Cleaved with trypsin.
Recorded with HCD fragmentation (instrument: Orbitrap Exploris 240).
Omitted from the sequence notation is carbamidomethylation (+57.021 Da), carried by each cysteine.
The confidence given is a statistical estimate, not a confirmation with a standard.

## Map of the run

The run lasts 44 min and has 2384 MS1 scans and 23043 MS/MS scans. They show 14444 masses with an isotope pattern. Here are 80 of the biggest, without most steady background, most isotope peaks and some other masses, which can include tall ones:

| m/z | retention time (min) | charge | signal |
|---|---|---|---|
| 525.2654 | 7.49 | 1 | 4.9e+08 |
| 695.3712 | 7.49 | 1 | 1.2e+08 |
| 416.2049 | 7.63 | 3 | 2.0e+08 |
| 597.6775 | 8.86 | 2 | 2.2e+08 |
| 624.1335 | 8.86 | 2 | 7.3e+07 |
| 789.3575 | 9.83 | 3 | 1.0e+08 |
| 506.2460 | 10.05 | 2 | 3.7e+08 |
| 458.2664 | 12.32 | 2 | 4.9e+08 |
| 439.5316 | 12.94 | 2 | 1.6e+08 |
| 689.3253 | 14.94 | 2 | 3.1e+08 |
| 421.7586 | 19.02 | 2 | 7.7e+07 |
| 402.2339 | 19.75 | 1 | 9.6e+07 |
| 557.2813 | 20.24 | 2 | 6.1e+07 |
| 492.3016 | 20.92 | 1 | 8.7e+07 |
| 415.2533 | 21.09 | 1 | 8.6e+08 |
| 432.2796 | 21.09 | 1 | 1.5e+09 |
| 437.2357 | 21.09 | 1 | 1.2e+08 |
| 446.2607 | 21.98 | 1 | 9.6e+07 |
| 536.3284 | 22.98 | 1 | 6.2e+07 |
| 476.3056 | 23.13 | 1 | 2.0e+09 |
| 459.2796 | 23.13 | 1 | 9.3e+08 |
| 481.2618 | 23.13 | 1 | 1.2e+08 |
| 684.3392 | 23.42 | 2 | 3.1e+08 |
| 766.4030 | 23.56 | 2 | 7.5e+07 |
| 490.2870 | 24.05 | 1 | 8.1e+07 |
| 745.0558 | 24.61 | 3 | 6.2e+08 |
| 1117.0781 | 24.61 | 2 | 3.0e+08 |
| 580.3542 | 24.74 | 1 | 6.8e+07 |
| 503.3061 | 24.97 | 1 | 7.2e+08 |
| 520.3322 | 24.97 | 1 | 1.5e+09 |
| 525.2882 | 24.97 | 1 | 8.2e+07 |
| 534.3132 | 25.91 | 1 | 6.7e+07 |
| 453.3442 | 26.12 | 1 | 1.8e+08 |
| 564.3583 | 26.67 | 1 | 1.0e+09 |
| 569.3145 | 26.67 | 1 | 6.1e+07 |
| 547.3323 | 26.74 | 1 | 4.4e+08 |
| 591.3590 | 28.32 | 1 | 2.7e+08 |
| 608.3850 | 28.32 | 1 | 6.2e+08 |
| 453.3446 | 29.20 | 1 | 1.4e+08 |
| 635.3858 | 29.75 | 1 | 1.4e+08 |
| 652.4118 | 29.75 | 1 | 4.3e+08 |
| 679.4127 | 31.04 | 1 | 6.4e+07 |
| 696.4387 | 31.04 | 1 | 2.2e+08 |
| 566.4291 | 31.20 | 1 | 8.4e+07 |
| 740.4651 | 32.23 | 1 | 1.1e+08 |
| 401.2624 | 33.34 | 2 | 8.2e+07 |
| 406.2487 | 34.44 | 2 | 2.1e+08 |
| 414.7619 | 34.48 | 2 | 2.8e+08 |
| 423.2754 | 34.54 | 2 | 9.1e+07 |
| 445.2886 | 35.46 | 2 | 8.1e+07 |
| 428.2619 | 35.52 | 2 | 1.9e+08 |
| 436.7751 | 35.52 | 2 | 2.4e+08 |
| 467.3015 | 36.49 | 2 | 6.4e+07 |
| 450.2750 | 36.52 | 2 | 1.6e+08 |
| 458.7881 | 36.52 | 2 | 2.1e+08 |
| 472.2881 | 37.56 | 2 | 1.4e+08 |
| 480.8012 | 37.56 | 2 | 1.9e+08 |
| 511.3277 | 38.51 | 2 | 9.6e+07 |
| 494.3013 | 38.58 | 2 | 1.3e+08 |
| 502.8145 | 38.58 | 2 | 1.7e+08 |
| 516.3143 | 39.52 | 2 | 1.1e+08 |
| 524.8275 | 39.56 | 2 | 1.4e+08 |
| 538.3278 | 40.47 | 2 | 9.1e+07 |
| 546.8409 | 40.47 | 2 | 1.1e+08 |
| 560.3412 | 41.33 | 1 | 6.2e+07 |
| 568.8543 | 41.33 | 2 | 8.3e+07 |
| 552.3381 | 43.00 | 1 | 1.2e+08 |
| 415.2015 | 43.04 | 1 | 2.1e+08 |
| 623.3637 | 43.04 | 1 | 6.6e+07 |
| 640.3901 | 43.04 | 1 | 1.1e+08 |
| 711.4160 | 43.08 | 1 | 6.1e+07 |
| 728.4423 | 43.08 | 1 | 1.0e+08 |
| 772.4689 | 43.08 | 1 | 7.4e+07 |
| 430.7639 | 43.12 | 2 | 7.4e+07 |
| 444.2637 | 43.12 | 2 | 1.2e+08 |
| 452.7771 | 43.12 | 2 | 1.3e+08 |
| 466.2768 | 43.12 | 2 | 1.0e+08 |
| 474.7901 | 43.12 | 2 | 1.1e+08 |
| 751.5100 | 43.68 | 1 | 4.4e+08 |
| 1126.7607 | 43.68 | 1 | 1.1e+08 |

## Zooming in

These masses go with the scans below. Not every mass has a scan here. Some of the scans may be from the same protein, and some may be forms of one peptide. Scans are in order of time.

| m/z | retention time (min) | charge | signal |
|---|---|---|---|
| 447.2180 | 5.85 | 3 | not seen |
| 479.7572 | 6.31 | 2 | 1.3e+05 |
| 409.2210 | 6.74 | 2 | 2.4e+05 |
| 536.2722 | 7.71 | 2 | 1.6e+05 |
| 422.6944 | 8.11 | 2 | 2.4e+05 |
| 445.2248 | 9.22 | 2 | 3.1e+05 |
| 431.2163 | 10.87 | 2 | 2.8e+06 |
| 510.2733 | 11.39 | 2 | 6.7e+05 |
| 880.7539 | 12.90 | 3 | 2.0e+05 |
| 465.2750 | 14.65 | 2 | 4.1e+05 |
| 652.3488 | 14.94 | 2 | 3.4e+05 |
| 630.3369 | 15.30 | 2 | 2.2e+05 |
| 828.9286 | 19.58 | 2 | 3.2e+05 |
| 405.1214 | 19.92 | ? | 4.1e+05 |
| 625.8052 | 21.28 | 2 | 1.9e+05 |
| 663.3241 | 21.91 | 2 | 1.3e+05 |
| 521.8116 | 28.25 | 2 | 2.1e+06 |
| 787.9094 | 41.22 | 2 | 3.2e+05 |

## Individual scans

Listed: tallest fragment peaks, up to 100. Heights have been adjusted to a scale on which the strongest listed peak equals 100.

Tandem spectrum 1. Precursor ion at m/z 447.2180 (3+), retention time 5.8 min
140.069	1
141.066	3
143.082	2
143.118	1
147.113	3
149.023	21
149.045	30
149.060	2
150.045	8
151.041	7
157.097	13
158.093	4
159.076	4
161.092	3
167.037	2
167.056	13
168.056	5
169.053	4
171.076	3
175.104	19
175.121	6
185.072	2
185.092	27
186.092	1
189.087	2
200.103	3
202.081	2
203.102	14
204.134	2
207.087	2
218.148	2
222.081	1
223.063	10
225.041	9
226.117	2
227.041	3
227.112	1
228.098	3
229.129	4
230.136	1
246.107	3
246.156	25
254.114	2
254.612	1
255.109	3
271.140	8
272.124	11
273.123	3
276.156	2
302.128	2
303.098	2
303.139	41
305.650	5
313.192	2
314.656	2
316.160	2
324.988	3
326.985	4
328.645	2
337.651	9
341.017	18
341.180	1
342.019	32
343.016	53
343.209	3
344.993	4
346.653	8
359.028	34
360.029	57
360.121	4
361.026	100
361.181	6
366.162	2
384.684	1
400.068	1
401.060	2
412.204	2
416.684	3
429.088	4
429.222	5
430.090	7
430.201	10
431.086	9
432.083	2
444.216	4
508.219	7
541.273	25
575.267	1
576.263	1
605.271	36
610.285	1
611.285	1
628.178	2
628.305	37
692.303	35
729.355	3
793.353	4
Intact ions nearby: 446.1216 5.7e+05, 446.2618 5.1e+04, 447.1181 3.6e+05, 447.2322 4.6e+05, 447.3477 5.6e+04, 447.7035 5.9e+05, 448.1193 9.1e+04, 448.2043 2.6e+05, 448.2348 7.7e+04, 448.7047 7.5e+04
Candidates: {"TTSRTTSPM(ox)DAR": 0.90}
What each peak is: 303.14 y5++, 628.31 y6-CH4SO, 605.27 y5, 692.30 y6, 185.09 b2-H2O, 541.27 y5-CH4SO, 246.16 y2, 203.10 b2, 272.12 b3-H2O, 337.65 y6-H2O++, 271.14 y5-CH4SO++, 346.65 y6++, 508.22 y4, 175.12 y1, 361.18 y3, 793.35 y7, 158.09 y1-NH3, 229.13 y2-NH3, 360.12 internal PM(ox)D, 729.36 y7-CH4SO, 316.16 b6-NH3++, 314.66 y6-CH4SO++, 611.29 y11-NH3++, 254.61 y4++

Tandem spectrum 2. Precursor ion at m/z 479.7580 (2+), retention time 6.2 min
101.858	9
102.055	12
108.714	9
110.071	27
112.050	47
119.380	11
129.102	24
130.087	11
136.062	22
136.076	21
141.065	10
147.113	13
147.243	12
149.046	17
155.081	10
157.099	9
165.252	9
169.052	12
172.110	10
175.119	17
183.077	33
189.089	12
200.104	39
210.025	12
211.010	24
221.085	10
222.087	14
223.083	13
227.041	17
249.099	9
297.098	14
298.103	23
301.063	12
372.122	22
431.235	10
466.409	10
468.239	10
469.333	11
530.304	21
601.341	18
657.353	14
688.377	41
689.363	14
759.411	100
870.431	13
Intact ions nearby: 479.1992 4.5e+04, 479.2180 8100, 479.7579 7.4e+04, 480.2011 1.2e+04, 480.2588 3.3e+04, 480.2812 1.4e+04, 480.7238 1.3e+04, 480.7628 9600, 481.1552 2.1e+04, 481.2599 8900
Candidates: {"AQASAVQQR": 0.99}
What each peak is: 759.41 y7, 688.38 y6, 200.10 b2, 183.08 b2-NH3, 530.30 y4, 601.34 y5, 175.12 y1, 172.11 a2, 431.24 y3

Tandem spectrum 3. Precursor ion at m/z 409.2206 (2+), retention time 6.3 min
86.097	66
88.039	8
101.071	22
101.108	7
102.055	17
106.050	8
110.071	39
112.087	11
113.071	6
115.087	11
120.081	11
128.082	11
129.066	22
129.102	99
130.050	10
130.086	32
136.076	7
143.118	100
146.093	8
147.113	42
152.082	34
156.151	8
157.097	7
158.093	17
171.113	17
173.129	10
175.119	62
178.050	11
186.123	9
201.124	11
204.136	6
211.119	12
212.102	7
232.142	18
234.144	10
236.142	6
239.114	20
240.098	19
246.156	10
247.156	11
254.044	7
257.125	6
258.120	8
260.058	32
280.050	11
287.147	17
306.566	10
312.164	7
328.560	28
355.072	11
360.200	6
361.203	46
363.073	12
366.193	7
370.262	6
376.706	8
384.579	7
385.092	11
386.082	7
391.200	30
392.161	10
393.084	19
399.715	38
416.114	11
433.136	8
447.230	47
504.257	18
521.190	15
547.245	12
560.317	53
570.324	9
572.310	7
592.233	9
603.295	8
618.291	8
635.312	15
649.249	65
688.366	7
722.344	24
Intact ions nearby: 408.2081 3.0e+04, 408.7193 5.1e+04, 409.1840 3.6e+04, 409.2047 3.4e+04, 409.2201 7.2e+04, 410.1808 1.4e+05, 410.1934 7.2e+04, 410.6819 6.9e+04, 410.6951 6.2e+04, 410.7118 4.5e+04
Candidates: {"QQLSNAR at M+1": 0.99}
What each peak is: 86.10 imm(L/I), 175.12 y1, 560.32 y5, 447.23 y4, 399.72 precursor-H2O++, 101.07 a1, 239.11 b2-H2O, 240.10 b2-NH3, 158.09 y1-NH3, 112.09 imm(R-NH3), 246.16 y2, 257.13 b2, 360.20 y3

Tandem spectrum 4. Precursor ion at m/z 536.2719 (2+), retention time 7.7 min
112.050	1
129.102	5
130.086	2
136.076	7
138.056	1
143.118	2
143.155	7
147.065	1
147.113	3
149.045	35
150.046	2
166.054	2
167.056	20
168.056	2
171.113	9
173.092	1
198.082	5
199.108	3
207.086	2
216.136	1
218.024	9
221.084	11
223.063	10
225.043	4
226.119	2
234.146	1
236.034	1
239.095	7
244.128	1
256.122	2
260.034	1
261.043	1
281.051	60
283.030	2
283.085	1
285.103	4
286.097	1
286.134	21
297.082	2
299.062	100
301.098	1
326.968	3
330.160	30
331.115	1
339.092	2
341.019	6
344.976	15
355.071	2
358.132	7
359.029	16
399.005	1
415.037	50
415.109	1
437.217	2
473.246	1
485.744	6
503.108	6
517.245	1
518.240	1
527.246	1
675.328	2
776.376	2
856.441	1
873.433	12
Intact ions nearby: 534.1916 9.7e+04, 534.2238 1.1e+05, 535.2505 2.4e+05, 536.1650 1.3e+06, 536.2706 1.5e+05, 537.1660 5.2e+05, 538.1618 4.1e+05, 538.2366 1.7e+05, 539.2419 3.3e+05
Candidates: {"TPPTAEQAEK": 0.90}
What each peak is: 330.16 y3-NH3, 873.43 y8, 171.11 a2, 485.74 y9++, 129.10 y1-H2O, 199.11 b2, 147.11 y1, 776.38 y7, 130.09 y1-NH3, 437.22 y8++, 675.33 y6

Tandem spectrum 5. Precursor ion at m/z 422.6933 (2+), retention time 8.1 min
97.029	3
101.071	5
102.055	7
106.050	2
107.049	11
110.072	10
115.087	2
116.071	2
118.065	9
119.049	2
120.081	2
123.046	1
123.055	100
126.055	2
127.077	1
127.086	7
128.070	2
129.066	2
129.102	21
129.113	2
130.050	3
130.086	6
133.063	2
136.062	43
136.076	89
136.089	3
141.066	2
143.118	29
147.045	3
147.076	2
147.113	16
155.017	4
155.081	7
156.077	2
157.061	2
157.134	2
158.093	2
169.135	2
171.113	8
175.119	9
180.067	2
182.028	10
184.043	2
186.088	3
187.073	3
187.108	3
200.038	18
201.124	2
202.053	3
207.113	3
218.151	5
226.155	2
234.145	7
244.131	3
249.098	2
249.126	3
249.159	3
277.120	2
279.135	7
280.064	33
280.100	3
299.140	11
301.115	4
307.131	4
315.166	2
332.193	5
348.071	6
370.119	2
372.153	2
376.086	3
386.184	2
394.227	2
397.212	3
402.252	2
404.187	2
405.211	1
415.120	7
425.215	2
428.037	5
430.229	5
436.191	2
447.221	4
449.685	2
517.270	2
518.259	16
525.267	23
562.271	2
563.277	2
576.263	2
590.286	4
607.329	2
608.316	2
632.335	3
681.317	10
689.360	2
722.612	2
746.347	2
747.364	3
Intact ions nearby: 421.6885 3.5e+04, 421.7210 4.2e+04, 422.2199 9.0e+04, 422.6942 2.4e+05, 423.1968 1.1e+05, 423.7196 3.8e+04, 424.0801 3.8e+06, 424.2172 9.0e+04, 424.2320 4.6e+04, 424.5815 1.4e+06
Candidates: {"YYADNAK": 0.90}
What each peak is: 136.08 imm(Y), 129.10 y1-H2O, 147.11 y1, 518.26 y5, 299.14 a2, 681.32 y6, 130.09 y1-NH3, 218.15 y2, 332.19 y3, 447.22 y4, 301.12 internal ADN, 372.15 internal ADNA, 201.12 y2-NH3, 315.17 y3-NH3

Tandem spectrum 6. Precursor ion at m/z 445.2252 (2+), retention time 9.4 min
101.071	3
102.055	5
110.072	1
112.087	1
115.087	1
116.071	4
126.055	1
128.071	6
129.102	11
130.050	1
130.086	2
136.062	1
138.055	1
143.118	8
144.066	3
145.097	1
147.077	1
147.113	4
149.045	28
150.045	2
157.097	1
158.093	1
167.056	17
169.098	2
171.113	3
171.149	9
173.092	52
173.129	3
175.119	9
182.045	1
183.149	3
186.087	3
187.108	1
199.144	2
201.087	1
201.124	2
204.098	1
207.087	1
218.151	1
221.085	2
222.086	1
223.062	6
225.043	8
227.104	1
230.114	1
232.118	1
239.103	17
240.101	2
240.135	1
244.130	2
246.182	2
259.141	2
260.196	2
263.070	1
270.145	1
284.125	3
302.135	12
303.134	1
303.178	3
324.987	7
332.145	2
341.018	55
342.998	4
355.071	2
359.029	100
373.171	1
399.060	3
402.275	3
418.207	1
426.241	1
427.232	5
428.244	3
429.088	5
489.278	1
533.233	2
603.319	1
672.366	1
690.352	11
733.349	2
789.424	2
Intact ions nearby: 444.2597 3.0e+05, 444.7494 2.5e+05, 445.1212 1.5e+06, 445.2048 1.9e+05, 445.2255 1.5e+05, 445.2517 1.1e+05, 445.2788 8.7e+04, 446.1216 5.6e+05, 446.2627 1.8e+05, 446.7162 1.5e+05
Candidates: {"GVTVDDQR": 0.90}
What each peak is: 129.10 a2, 175.12 y1, 101.07 imm(Q), 303.18 y2, 733.35 y6, 533.23 y4, 112.09 imm(R-NH3), 158.09 y1-NH3, 240.14 b3-H2O, 157.10 b2, 418.21 y3

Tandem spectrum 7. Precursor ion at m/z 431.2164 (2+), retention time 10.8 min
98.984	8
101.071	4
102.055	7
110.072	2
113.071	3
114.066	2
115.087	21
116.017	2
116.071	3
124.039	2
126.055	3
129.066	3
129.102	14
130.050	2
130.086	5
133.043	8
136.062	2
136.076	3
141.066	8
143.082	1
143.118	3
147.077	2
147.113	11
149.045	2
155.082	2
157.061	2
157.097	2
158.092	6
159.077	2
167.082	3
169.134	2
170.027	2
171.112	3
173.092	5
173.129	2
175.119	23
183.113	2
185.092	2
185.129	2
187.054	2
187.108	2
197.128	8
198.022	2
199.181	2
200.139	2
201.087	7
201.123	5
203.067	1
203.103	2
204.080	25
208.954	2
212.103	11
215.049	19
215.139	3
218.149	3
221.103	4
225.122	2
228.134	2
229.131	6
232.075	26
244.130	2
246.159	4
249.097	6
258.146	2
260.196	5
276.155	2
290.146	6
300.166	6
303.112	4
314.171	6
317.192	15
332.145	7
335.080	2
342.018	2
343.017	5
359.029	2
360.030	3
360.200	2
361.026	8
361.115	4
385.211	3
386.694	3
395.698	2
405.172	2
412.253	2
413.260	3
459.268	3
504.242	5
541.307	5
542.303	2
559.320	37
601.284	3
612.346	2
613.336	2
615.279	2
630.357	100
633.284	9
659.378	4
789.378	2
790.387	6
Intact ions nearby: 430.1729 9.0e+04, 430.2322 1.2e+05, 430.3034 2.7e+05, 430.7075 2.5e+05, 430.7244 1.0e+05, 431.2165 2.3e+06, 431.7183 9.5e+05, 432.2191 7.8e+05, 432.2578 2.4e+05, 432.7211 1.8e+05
Candidates: {"ACAELAAR": 0.99}
What each peak is: 630.36 y6, 559.32 y5, 232.08 b2, 204.08 a2, 175.12 y1, 115.09 internal AA-CO, 317.19 y3, 133.04 imm(C(cam)), 102.06 imm(E), 201.09 internal AE, 229.13 y2-NH3, 314.17 internal AEL, 158.09 y1-NH3, 300.17 y3-NH3, 790.39 y7, 541.31 y5-H2O, 173.09 internal AE-CO, 361.12 internal CAE, 303.11 b3, 246.16 y2, 386.69 y7-H2O++, 385.21 internal AELA, 395.70 y7++, 613.34 y6-NH3, 612.35 y6-H2O, 185.13 internal LA, 143.08 internal AA
Likely also present: AGVEVDDR (2+, m/z 430.71): 129.07 b2, 228.13 b3, 290.15 y2, 405.17 y3, 504.24 y4, 633.28 y5, 789.38 y7

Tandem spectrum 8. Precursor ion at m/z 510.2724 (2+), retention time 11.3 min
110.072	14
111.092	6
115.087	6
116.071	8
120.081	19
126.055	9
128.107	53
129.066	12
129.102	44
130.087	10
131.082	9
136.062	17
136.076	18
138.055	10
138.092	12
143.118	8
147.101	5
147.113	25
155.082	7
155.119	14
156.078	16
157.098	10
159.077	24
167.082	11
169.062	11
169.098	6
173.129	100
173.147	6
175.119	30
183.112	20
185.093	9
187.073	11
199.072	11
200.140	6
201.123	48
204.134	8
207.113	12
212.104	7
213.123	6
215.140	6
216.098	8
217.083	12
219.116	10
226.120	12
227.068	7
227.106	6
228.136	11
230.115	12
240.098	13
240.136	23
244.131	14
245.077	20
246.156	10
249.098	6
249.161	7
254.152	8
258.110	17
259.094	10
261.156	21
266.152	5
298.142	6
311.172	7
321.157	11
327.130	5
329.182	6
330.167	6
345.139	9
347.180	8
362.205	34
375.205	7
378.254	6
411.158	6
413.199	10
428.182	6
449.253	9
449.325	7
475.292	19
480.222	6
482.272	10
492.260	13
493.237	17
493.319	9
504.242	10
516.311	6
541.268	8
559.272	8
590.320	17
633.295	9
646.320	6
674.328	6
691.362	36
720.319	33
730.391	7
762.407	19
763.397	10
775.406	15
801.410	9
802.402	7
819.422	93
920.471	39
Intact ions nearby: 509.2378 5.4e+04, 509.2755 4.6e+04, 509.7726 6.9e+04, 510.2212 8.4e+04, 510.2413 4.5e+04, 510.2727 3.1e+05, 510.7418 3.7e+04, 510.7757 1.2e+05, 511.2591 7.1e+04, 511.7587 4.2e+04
Candidates: {"VTGATDLTNK": 0.99}
What each peak is: 173.13 a2, 819.42 y8, 201.12 b2, 129.10 y1-H2O, 920.47 y9, 691.36 y6, 362.21 y3, 147.11 y1, 240.14 b3-H2O, 261.16 y2, 183.11 b2-H2O, 762.41 y7, 475.29 y4, 590.32 y5, 244.13 y2-NH3, 230.12 internal TGA, 130.09 y1-NH3, 801.41 y8-H2O, 345.14 internal GATD, 802.40 y8-NH3, 212.10 internal TGA-H2O, 311.17 b4-H2O, 674.33 y6-NH3, 330.17 internal TDL, 329.18 b4

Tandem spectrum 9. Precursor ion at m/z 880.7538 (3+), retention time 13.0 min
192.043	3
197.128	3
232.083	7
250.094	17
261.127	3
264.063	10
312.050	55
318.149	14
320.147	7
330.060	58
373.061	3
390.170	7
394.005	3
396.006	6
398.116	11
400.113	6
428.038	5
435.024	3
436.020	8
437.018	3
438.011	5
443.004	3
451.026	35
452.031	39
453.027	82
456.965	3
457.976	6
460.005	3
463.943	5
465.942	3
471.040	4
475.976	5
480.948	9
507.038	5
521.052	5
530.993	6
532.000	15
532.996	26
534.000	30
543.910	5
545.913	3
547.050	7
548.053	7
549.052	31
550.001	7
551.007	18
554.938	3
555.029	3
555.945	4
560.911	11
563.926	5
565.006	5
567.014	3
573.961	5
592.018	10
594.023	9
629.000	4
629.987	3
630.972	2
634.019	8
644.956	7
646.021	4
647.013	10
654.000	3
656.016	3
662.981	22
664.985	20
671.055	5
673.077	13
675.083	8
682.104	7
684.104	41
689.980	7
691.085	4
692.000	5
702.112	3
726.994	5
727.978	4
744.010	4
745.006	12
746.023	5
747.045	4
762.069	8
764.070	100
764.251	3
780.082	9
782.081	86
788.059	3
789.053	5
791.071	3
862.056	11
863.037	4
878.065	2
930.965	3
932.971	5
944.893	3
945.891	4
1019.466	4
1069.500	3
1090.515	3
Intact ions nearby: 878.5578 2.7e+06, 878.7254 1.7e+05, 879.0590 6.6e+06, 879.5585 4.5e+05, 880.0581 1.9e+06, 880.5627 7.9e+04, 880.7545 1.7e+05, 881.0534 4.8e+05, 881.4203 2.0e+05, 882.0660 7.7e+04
Candidates: {"LM(ox)EIAQQQHAQQQAGSADAQASNAK": 0.60}
What each peak is: 390.17 b3, 1090.52 y12, 1069.50 y21++, 261.13 b2, 197.13 b2-CH4SO

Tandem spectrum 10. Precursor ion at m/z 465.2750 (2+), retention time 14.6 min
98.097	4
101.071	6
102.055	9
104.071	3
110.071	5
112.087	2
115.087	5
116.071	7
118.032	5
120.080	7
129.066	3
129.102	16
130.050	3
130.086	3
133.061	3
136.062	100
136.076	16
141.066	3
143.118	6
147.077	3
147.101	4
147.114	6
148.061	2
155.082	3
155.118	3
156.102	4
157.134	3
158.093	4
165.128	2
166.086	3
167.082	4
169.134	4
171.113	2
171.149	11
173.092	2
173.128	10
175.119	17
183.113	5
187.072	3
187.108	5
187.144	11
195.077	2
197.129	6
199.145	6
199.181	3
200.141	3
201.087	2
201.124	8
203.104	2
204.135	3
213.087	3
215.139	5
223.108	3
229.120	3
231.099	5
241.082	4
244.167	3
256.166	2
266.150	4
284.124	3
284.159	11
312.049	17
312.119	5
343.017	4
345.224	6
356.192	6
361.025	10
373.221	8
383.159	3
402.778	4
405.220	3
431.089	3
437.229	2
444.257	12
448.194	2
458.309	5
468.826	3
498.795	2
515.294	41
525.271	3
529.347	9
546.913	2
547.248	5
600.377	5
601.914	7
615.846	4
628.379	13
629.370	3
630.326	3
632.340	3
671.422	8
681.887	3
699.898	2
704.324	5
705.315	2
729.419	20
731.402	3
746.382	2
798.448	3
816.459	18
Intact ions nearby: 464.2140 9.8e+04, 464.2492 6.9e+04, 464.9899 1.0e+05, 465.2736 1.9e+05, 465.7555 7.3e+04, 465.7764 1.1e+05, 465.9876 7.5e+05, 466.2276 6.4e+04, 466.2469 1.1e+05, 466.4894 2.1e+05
Candidates: {"ISTIAAPTR": 0.99}
What each peak is: 515.29 y5, 816.46 y8, 175.12 y1, 628.38 y6, 444.26 y4, 284.16 b3-H2O, 173.13 a2, 373.22 y3, 201.12 b2, 356.19 y3-NH3, 183.11 b2-H2O, 158.09 y1-NH3, 798.45 y8-H2O, 256.17 internal IAA, 112.09 imm(R-NH3)

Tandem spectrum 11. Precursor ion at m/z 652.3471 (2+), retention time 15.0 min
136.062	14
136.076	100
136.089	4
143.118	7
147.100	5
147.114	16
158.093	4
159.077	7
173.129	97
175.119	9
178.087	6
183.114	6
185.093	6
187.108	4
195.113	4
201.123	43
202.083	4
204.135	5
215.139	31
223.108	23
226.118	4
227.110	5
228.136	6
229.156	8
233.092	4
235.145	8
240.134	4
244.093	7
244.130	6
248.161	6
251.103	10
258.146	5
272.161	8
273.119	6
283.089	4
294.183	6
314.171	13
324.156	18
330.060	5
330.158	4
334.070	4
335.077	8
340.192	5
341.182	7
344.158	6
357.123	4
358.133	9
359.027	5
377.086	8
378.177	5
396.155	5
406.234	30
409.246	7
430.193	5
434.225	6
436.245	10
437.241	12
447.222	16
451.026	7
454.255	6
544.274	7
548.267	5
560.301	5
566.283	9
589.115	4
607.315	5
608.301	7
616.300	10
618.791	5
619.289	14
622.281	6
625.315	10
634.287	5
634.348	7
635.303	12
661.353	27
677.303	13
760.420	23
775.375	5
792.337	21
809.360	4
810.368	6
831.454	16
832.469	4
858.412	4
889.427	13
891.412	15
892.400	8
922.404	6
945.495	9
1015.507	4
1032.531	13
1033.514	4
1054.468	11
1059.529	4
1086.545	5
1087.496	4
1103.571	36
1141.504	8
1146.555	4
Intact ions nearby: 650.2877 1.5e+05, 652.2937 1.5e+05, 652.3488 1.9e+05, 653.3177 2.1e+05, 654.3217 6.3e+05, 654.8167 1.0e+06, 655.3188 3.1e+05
Candidates: {"TVASNAVTINGEK": 0.99}
What each peak is: 173.13 a2, 201.12 b2, 1103.57 y11, 661.35 y6, 760.42 y7, 831.45 y8, 447.22 y4, 147.11 y1, 1032.53 y10, 945.50 y9, 272.16 b3, 341.18 b4-H2O, 544.27 b6, 183.11 b2-H2O, 344.16 internal ASNA, 273.12 internal ASN, 258.15 y2-H2O, 1086.55 y11-NH3, 560.30 y5, 430.19 y4-NH3, 1015.51 y10-NH3
Likely also present: YSYVDENGETK (2+, m/z 652.78): 248.16 y2, 251.10 b2, 434.23 y4, 548.27 y5, 792.34 y7, 891.41 y8, 1054.47 y9, 1141.50 y10

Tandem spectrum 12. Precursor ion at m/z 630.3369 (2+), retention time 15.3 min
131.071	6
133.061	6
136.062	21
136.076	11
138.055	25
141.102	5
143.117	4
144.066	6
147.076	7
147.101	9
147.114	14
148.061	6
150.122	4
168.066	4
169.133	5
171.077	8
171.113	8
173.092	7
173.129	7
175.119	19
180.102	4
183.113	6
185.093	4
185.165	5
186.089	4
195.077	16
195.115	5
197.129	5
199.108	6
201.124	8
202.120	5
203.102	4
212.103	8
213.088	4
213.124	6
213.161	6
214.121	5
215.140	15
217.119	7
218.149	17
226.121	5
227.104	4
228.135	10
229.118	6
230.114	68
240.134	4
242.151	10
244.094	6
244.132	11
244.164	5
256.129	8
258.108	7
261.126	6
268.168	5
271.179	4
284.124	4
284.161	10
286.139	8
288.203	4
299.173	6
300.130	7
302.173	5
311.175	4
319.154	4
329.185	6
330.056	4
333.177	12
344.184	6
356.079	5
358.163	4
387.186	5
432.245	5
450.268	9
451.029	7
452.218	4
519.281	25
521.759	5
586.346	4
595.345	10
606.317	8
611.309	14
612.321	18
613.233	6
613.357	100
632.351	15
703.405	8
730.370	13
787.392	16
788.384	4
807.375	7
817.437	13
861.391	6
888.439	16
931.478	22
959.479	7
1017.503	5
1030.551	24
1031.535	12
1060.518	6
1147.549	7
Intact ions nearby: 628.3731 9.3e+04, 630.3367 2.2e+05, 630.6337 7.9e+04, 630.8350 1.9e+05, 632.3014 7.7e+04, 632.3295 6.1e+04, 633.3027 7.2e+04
Candidates: {"TQVNNAISVDAK": 0.99}
What each peak is: 230.11 b2, 519.28 y5, 1030.55 y10, 931.48 y9, 218.15 y2, 632.35 y6, 147.11 y1, 817.44 y8, 333.18 y3, 286.14 internal VDA, 212.10 b2-H2O, 201.12 y2-NH3, 703.41 y7, 300.13 internal NNA, 299.17 internal NAI, 329.19 b3, 202.12 a2, 432.25 y4, 311.18 b3-H2O, 213.09 b2-NH3

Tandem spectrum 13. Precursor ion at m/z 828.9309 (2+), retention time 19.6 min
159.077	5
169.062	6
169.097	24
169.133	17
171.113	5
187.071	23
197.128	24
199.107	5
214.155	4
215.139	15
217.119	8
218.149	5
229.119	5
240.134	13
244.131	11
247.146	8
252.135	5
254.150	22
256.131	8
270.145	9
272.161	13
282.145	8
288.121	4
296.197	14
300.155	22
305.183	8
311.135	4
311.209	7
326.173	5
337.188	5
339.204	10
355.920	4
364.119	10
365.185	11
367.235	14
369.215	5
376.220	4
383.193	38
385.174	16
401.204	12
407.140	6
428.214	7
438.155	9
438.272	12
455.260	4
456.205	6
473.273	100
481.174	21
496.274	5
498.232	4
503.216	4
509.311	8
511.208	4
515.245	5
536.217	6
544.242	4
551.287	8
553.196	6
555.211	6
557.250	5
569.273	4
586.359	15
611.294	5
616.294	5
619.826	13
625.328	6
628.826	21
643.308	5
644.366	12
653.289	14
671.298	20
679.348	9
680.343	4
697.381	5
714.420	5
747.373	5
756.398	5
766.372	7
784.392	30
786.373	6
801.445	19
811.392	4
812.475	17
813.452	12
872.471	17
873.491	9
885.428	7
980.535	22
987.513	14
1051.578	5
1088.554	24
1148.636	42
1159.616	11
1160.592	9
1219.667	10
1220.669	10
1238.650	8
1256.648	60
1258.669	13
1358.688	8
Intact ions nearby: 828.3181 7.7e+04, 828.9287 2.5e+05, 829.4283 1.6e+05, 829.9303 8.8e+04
Candidates: {"EGITPATDASQIPASAK": 0.99}
What each peak is: 473.27 y5, 1256.65 y13, 383.19 b4-H2O, 169.10 internal PA, 197.13 internal IT-H2O, 1088.55 y11, 187.07 b2, 300.16 b3, 628.83 y13++, 801.45 y8, 872.47 y9, 385.17 internal PATD, 586.36 y6, 215.14 internal IT, 987.51 y10, 272.16 a3, 619.83 y13-H2O++, 401.20 b4, 1159.62 y12, 339.20 internal QIP, 679.35 y14++, 270.15 internal TPA, 1238.65 y13-H2O, 305.18 y3, 256.13 internal PAS, 282.15 b3-H2O, 551.29 b6-H2O, 169.06 b2-H2O, 456.21 internal PATDA, 218.15 y2, 369.22 internal GITP, 697.38 y7-NH3, 252.14 internal TPA-H2O, 199.11 internal TP, 171.11 internal GI, 159.08 a2, 714.42 y7, 376.22 y4, 288.12 internal ATD, 455.26 y5-H2O

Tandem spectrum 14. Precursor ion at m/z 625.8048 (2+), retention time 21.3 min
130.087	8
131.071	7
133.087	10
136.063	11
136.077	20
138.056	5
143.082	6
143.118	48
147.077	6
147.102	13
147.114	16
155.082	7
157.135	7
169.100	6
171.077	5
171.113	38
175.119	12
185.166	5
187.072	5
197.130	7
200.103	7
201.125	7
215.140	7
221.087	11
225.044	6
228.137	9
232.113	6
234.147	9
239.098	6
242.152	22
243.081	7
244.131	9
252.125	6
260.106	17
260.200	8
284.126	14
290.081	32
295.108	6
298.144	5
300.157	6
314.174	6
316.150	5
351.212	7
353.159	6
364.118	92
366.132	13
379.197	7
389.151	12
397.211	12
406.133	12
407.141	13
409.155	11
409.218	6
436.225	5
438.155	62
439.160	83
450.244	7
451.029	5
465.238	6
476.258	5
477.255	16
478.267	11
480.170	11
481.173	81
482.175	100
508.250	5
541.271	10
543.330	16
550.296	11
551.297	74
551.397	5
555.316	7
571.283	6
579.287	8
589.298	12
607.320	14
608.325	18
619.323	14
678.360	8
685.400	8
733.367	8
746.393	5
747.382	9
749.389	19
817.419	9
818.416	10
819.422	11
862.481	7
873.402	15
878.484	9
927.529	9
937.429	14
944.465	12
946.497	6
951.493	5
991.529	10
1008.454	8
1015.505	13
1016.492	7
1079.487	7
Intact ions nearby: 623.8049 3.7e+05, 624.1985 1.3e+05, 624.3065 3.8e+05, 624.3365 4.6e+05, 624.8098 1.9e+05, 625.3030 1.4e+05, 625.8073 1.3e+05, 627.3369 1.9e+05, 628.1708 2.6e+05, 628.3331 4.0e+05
Candidates: {"VCEIAVEVGM(ox)K": 0.90}
What each peak is: 749.39 y7, 260.11 b2, 147.11 y1, 389.15 b3, 991.53 y9, 927.53 y9-CH4SO, 685.40 y7-CH4SO, 579.29 y5, 130.09 y1-NH3, 678.36 y6, 862.48 y8, 450.24 y4, 232.11 a2
Likely also present: AVAAGM(ox)NPM(ox)DLK (2+, m/z 625.30): 171.11 b2, 242.15 b3, 260.20 y2, 619.32 y5, 733.37 y6, 937.43 y8, 1008.45 y9

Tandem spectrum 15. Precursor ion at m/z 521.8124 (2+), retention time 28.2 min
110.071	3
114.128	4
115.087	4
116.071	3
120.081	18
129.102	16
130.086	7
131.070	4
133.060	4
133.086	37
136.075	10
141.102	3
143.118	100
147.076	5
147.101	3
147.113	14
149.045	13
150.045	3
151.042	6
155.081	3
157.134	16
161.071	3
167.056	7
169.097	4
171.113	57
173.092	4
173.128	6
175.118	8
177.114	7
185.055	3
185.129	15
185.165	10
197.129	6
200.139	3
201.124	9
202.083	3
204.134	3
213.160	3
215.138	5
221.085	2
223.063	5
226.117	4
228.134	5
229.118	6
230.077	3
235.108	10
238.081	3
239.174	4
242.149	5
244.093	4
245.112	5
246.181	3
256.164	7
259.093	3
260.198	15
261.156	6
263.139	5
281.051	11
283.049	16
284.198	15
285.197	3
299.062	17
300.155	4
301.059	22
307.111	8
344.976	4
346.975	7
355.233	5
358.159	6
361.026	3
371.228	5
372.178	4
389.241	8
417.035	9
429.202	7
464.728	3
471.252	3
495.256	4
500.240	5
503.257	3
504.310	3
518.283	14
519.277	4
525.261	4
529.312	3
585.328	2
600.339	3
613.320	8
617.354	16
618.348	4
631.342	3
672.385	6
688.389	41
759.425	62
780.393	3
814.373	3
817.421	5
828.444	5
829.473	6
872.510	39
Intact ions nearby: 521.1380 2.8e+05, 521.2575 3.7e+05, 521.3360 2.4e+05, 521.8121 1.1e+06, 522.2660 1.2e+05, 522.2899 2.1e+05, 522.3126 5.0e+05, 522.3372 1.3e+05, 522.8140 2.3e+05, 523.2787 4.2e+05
Candidates: {"AVLAAVEELK": 0.50, "AVIAAVEELK": 0.50}
The sequence fits with Ile and with Leu.
What each peak is (top candidate): 143.12 a2, 759.43 y7, 171.11 b2, 688.39 y6, 872.51 y8, 129.10 y1-H2O, 617.35 y5, 157.13 internal LA-CO, 284.20 b3, 185.13 internal LA, 260.20 y2, 147.11 y1, 518.28 y4, 185.17 internal VL-CO, 201.12 internal VE-CO, 389.24 y3, 429.20 internal AVEE, 256.16 internal LAA, 130.09 y1-NH3, 229.12 internal VE, 358.16 internal VEE, 371.23 y3-H2O, 355.23 b4, 242.15 internal AAV, 372.18 internal EEL, 300.16 internal AVE, 213.16 internal VL, 259.09 internal EE

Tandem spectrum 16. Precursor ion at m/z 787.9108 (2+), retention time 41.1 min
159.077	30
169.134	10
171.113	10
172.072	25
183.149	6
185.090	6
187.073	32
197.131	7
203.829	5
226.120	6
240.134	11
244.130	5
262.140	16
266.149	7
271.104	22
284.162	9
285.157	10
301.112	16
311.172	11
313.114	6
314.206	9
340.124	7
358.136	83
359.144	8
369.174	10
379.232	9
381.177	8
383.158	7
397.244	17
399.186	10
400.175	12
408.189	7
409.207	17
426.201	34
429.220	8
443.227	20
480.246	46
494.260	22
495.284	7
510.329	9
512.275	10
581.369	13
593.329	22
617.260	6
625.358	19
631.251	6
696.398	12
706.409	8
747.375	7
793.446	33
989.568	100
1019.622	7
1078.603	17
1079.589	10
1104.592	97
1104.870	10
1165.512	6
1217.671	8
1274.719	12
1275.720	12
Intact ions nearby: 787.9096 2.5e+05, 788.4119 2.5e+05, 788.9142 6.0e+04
Candidates: {"DANGIDPVSLIAFDK": 0.99}
What each peak is: 989.57 y9, 1104.59 y10, 358.14 b4, 480.25 y4, 793.45 y7, 187.07 b2, 159.08 a2, 172.07 internal NG, 593.33 y5, 397.24 internal PVSL, 409.21 y3, 262.14 y2, 301.11 b3, 581.37 internal PVSLIA, 1274.72 y12, 1275.72 y12 13C, 171.11 internal GI, 399.19 internal DPVS, 285.16 internal NGI, 284.16 internal PVS, 510.33 internal PVSLI, 314.21 internal SLI, 1217.67 y11, 706.41 y6, 340.12 b4-H2O, 266.15 internal PVS-H2O, 495.28 y9++, 244.13 y2-H2O

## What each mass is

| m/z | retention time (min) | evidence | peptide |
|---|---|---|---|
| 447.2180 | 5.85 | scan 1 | TTSRTTSPM(ox)DAR |
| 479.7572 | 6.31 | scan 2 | AQASAVQQR |
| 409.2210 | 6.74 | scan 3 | QQLSNAR at M+1 |
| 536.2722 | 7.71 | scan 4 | TPPTAEQAEK |
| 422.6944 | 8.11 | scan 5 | YYADNAK |
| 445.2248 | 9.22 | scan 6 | GVTVDDQR |
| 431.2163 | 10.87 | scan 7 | ACAELAAR |
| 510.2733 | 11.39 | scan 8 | VTGATDLTNK |
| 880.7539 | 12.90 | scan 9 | LM(ox)EIAQQQHAQQQAGSADAQASNAK (uncertain) |
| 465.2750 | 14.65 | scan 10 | ISTIAAPTR |
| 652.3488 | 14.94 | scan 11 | TVASNAVTINGEK |
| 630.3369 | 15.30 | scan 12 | TQVNNAISVDAK |
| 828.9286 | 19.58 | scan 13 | EGITPATDASQIPASAK |
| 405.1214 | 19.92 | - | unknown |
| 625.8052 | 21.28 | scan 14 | VCEIAVEVGM(ox)K |
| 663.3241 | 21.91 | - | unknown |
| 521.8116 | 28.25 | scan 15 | AVLAAVEELK (I or L uncertain) |
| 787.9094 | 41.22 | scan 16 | DANGIDPVSLIAFDK |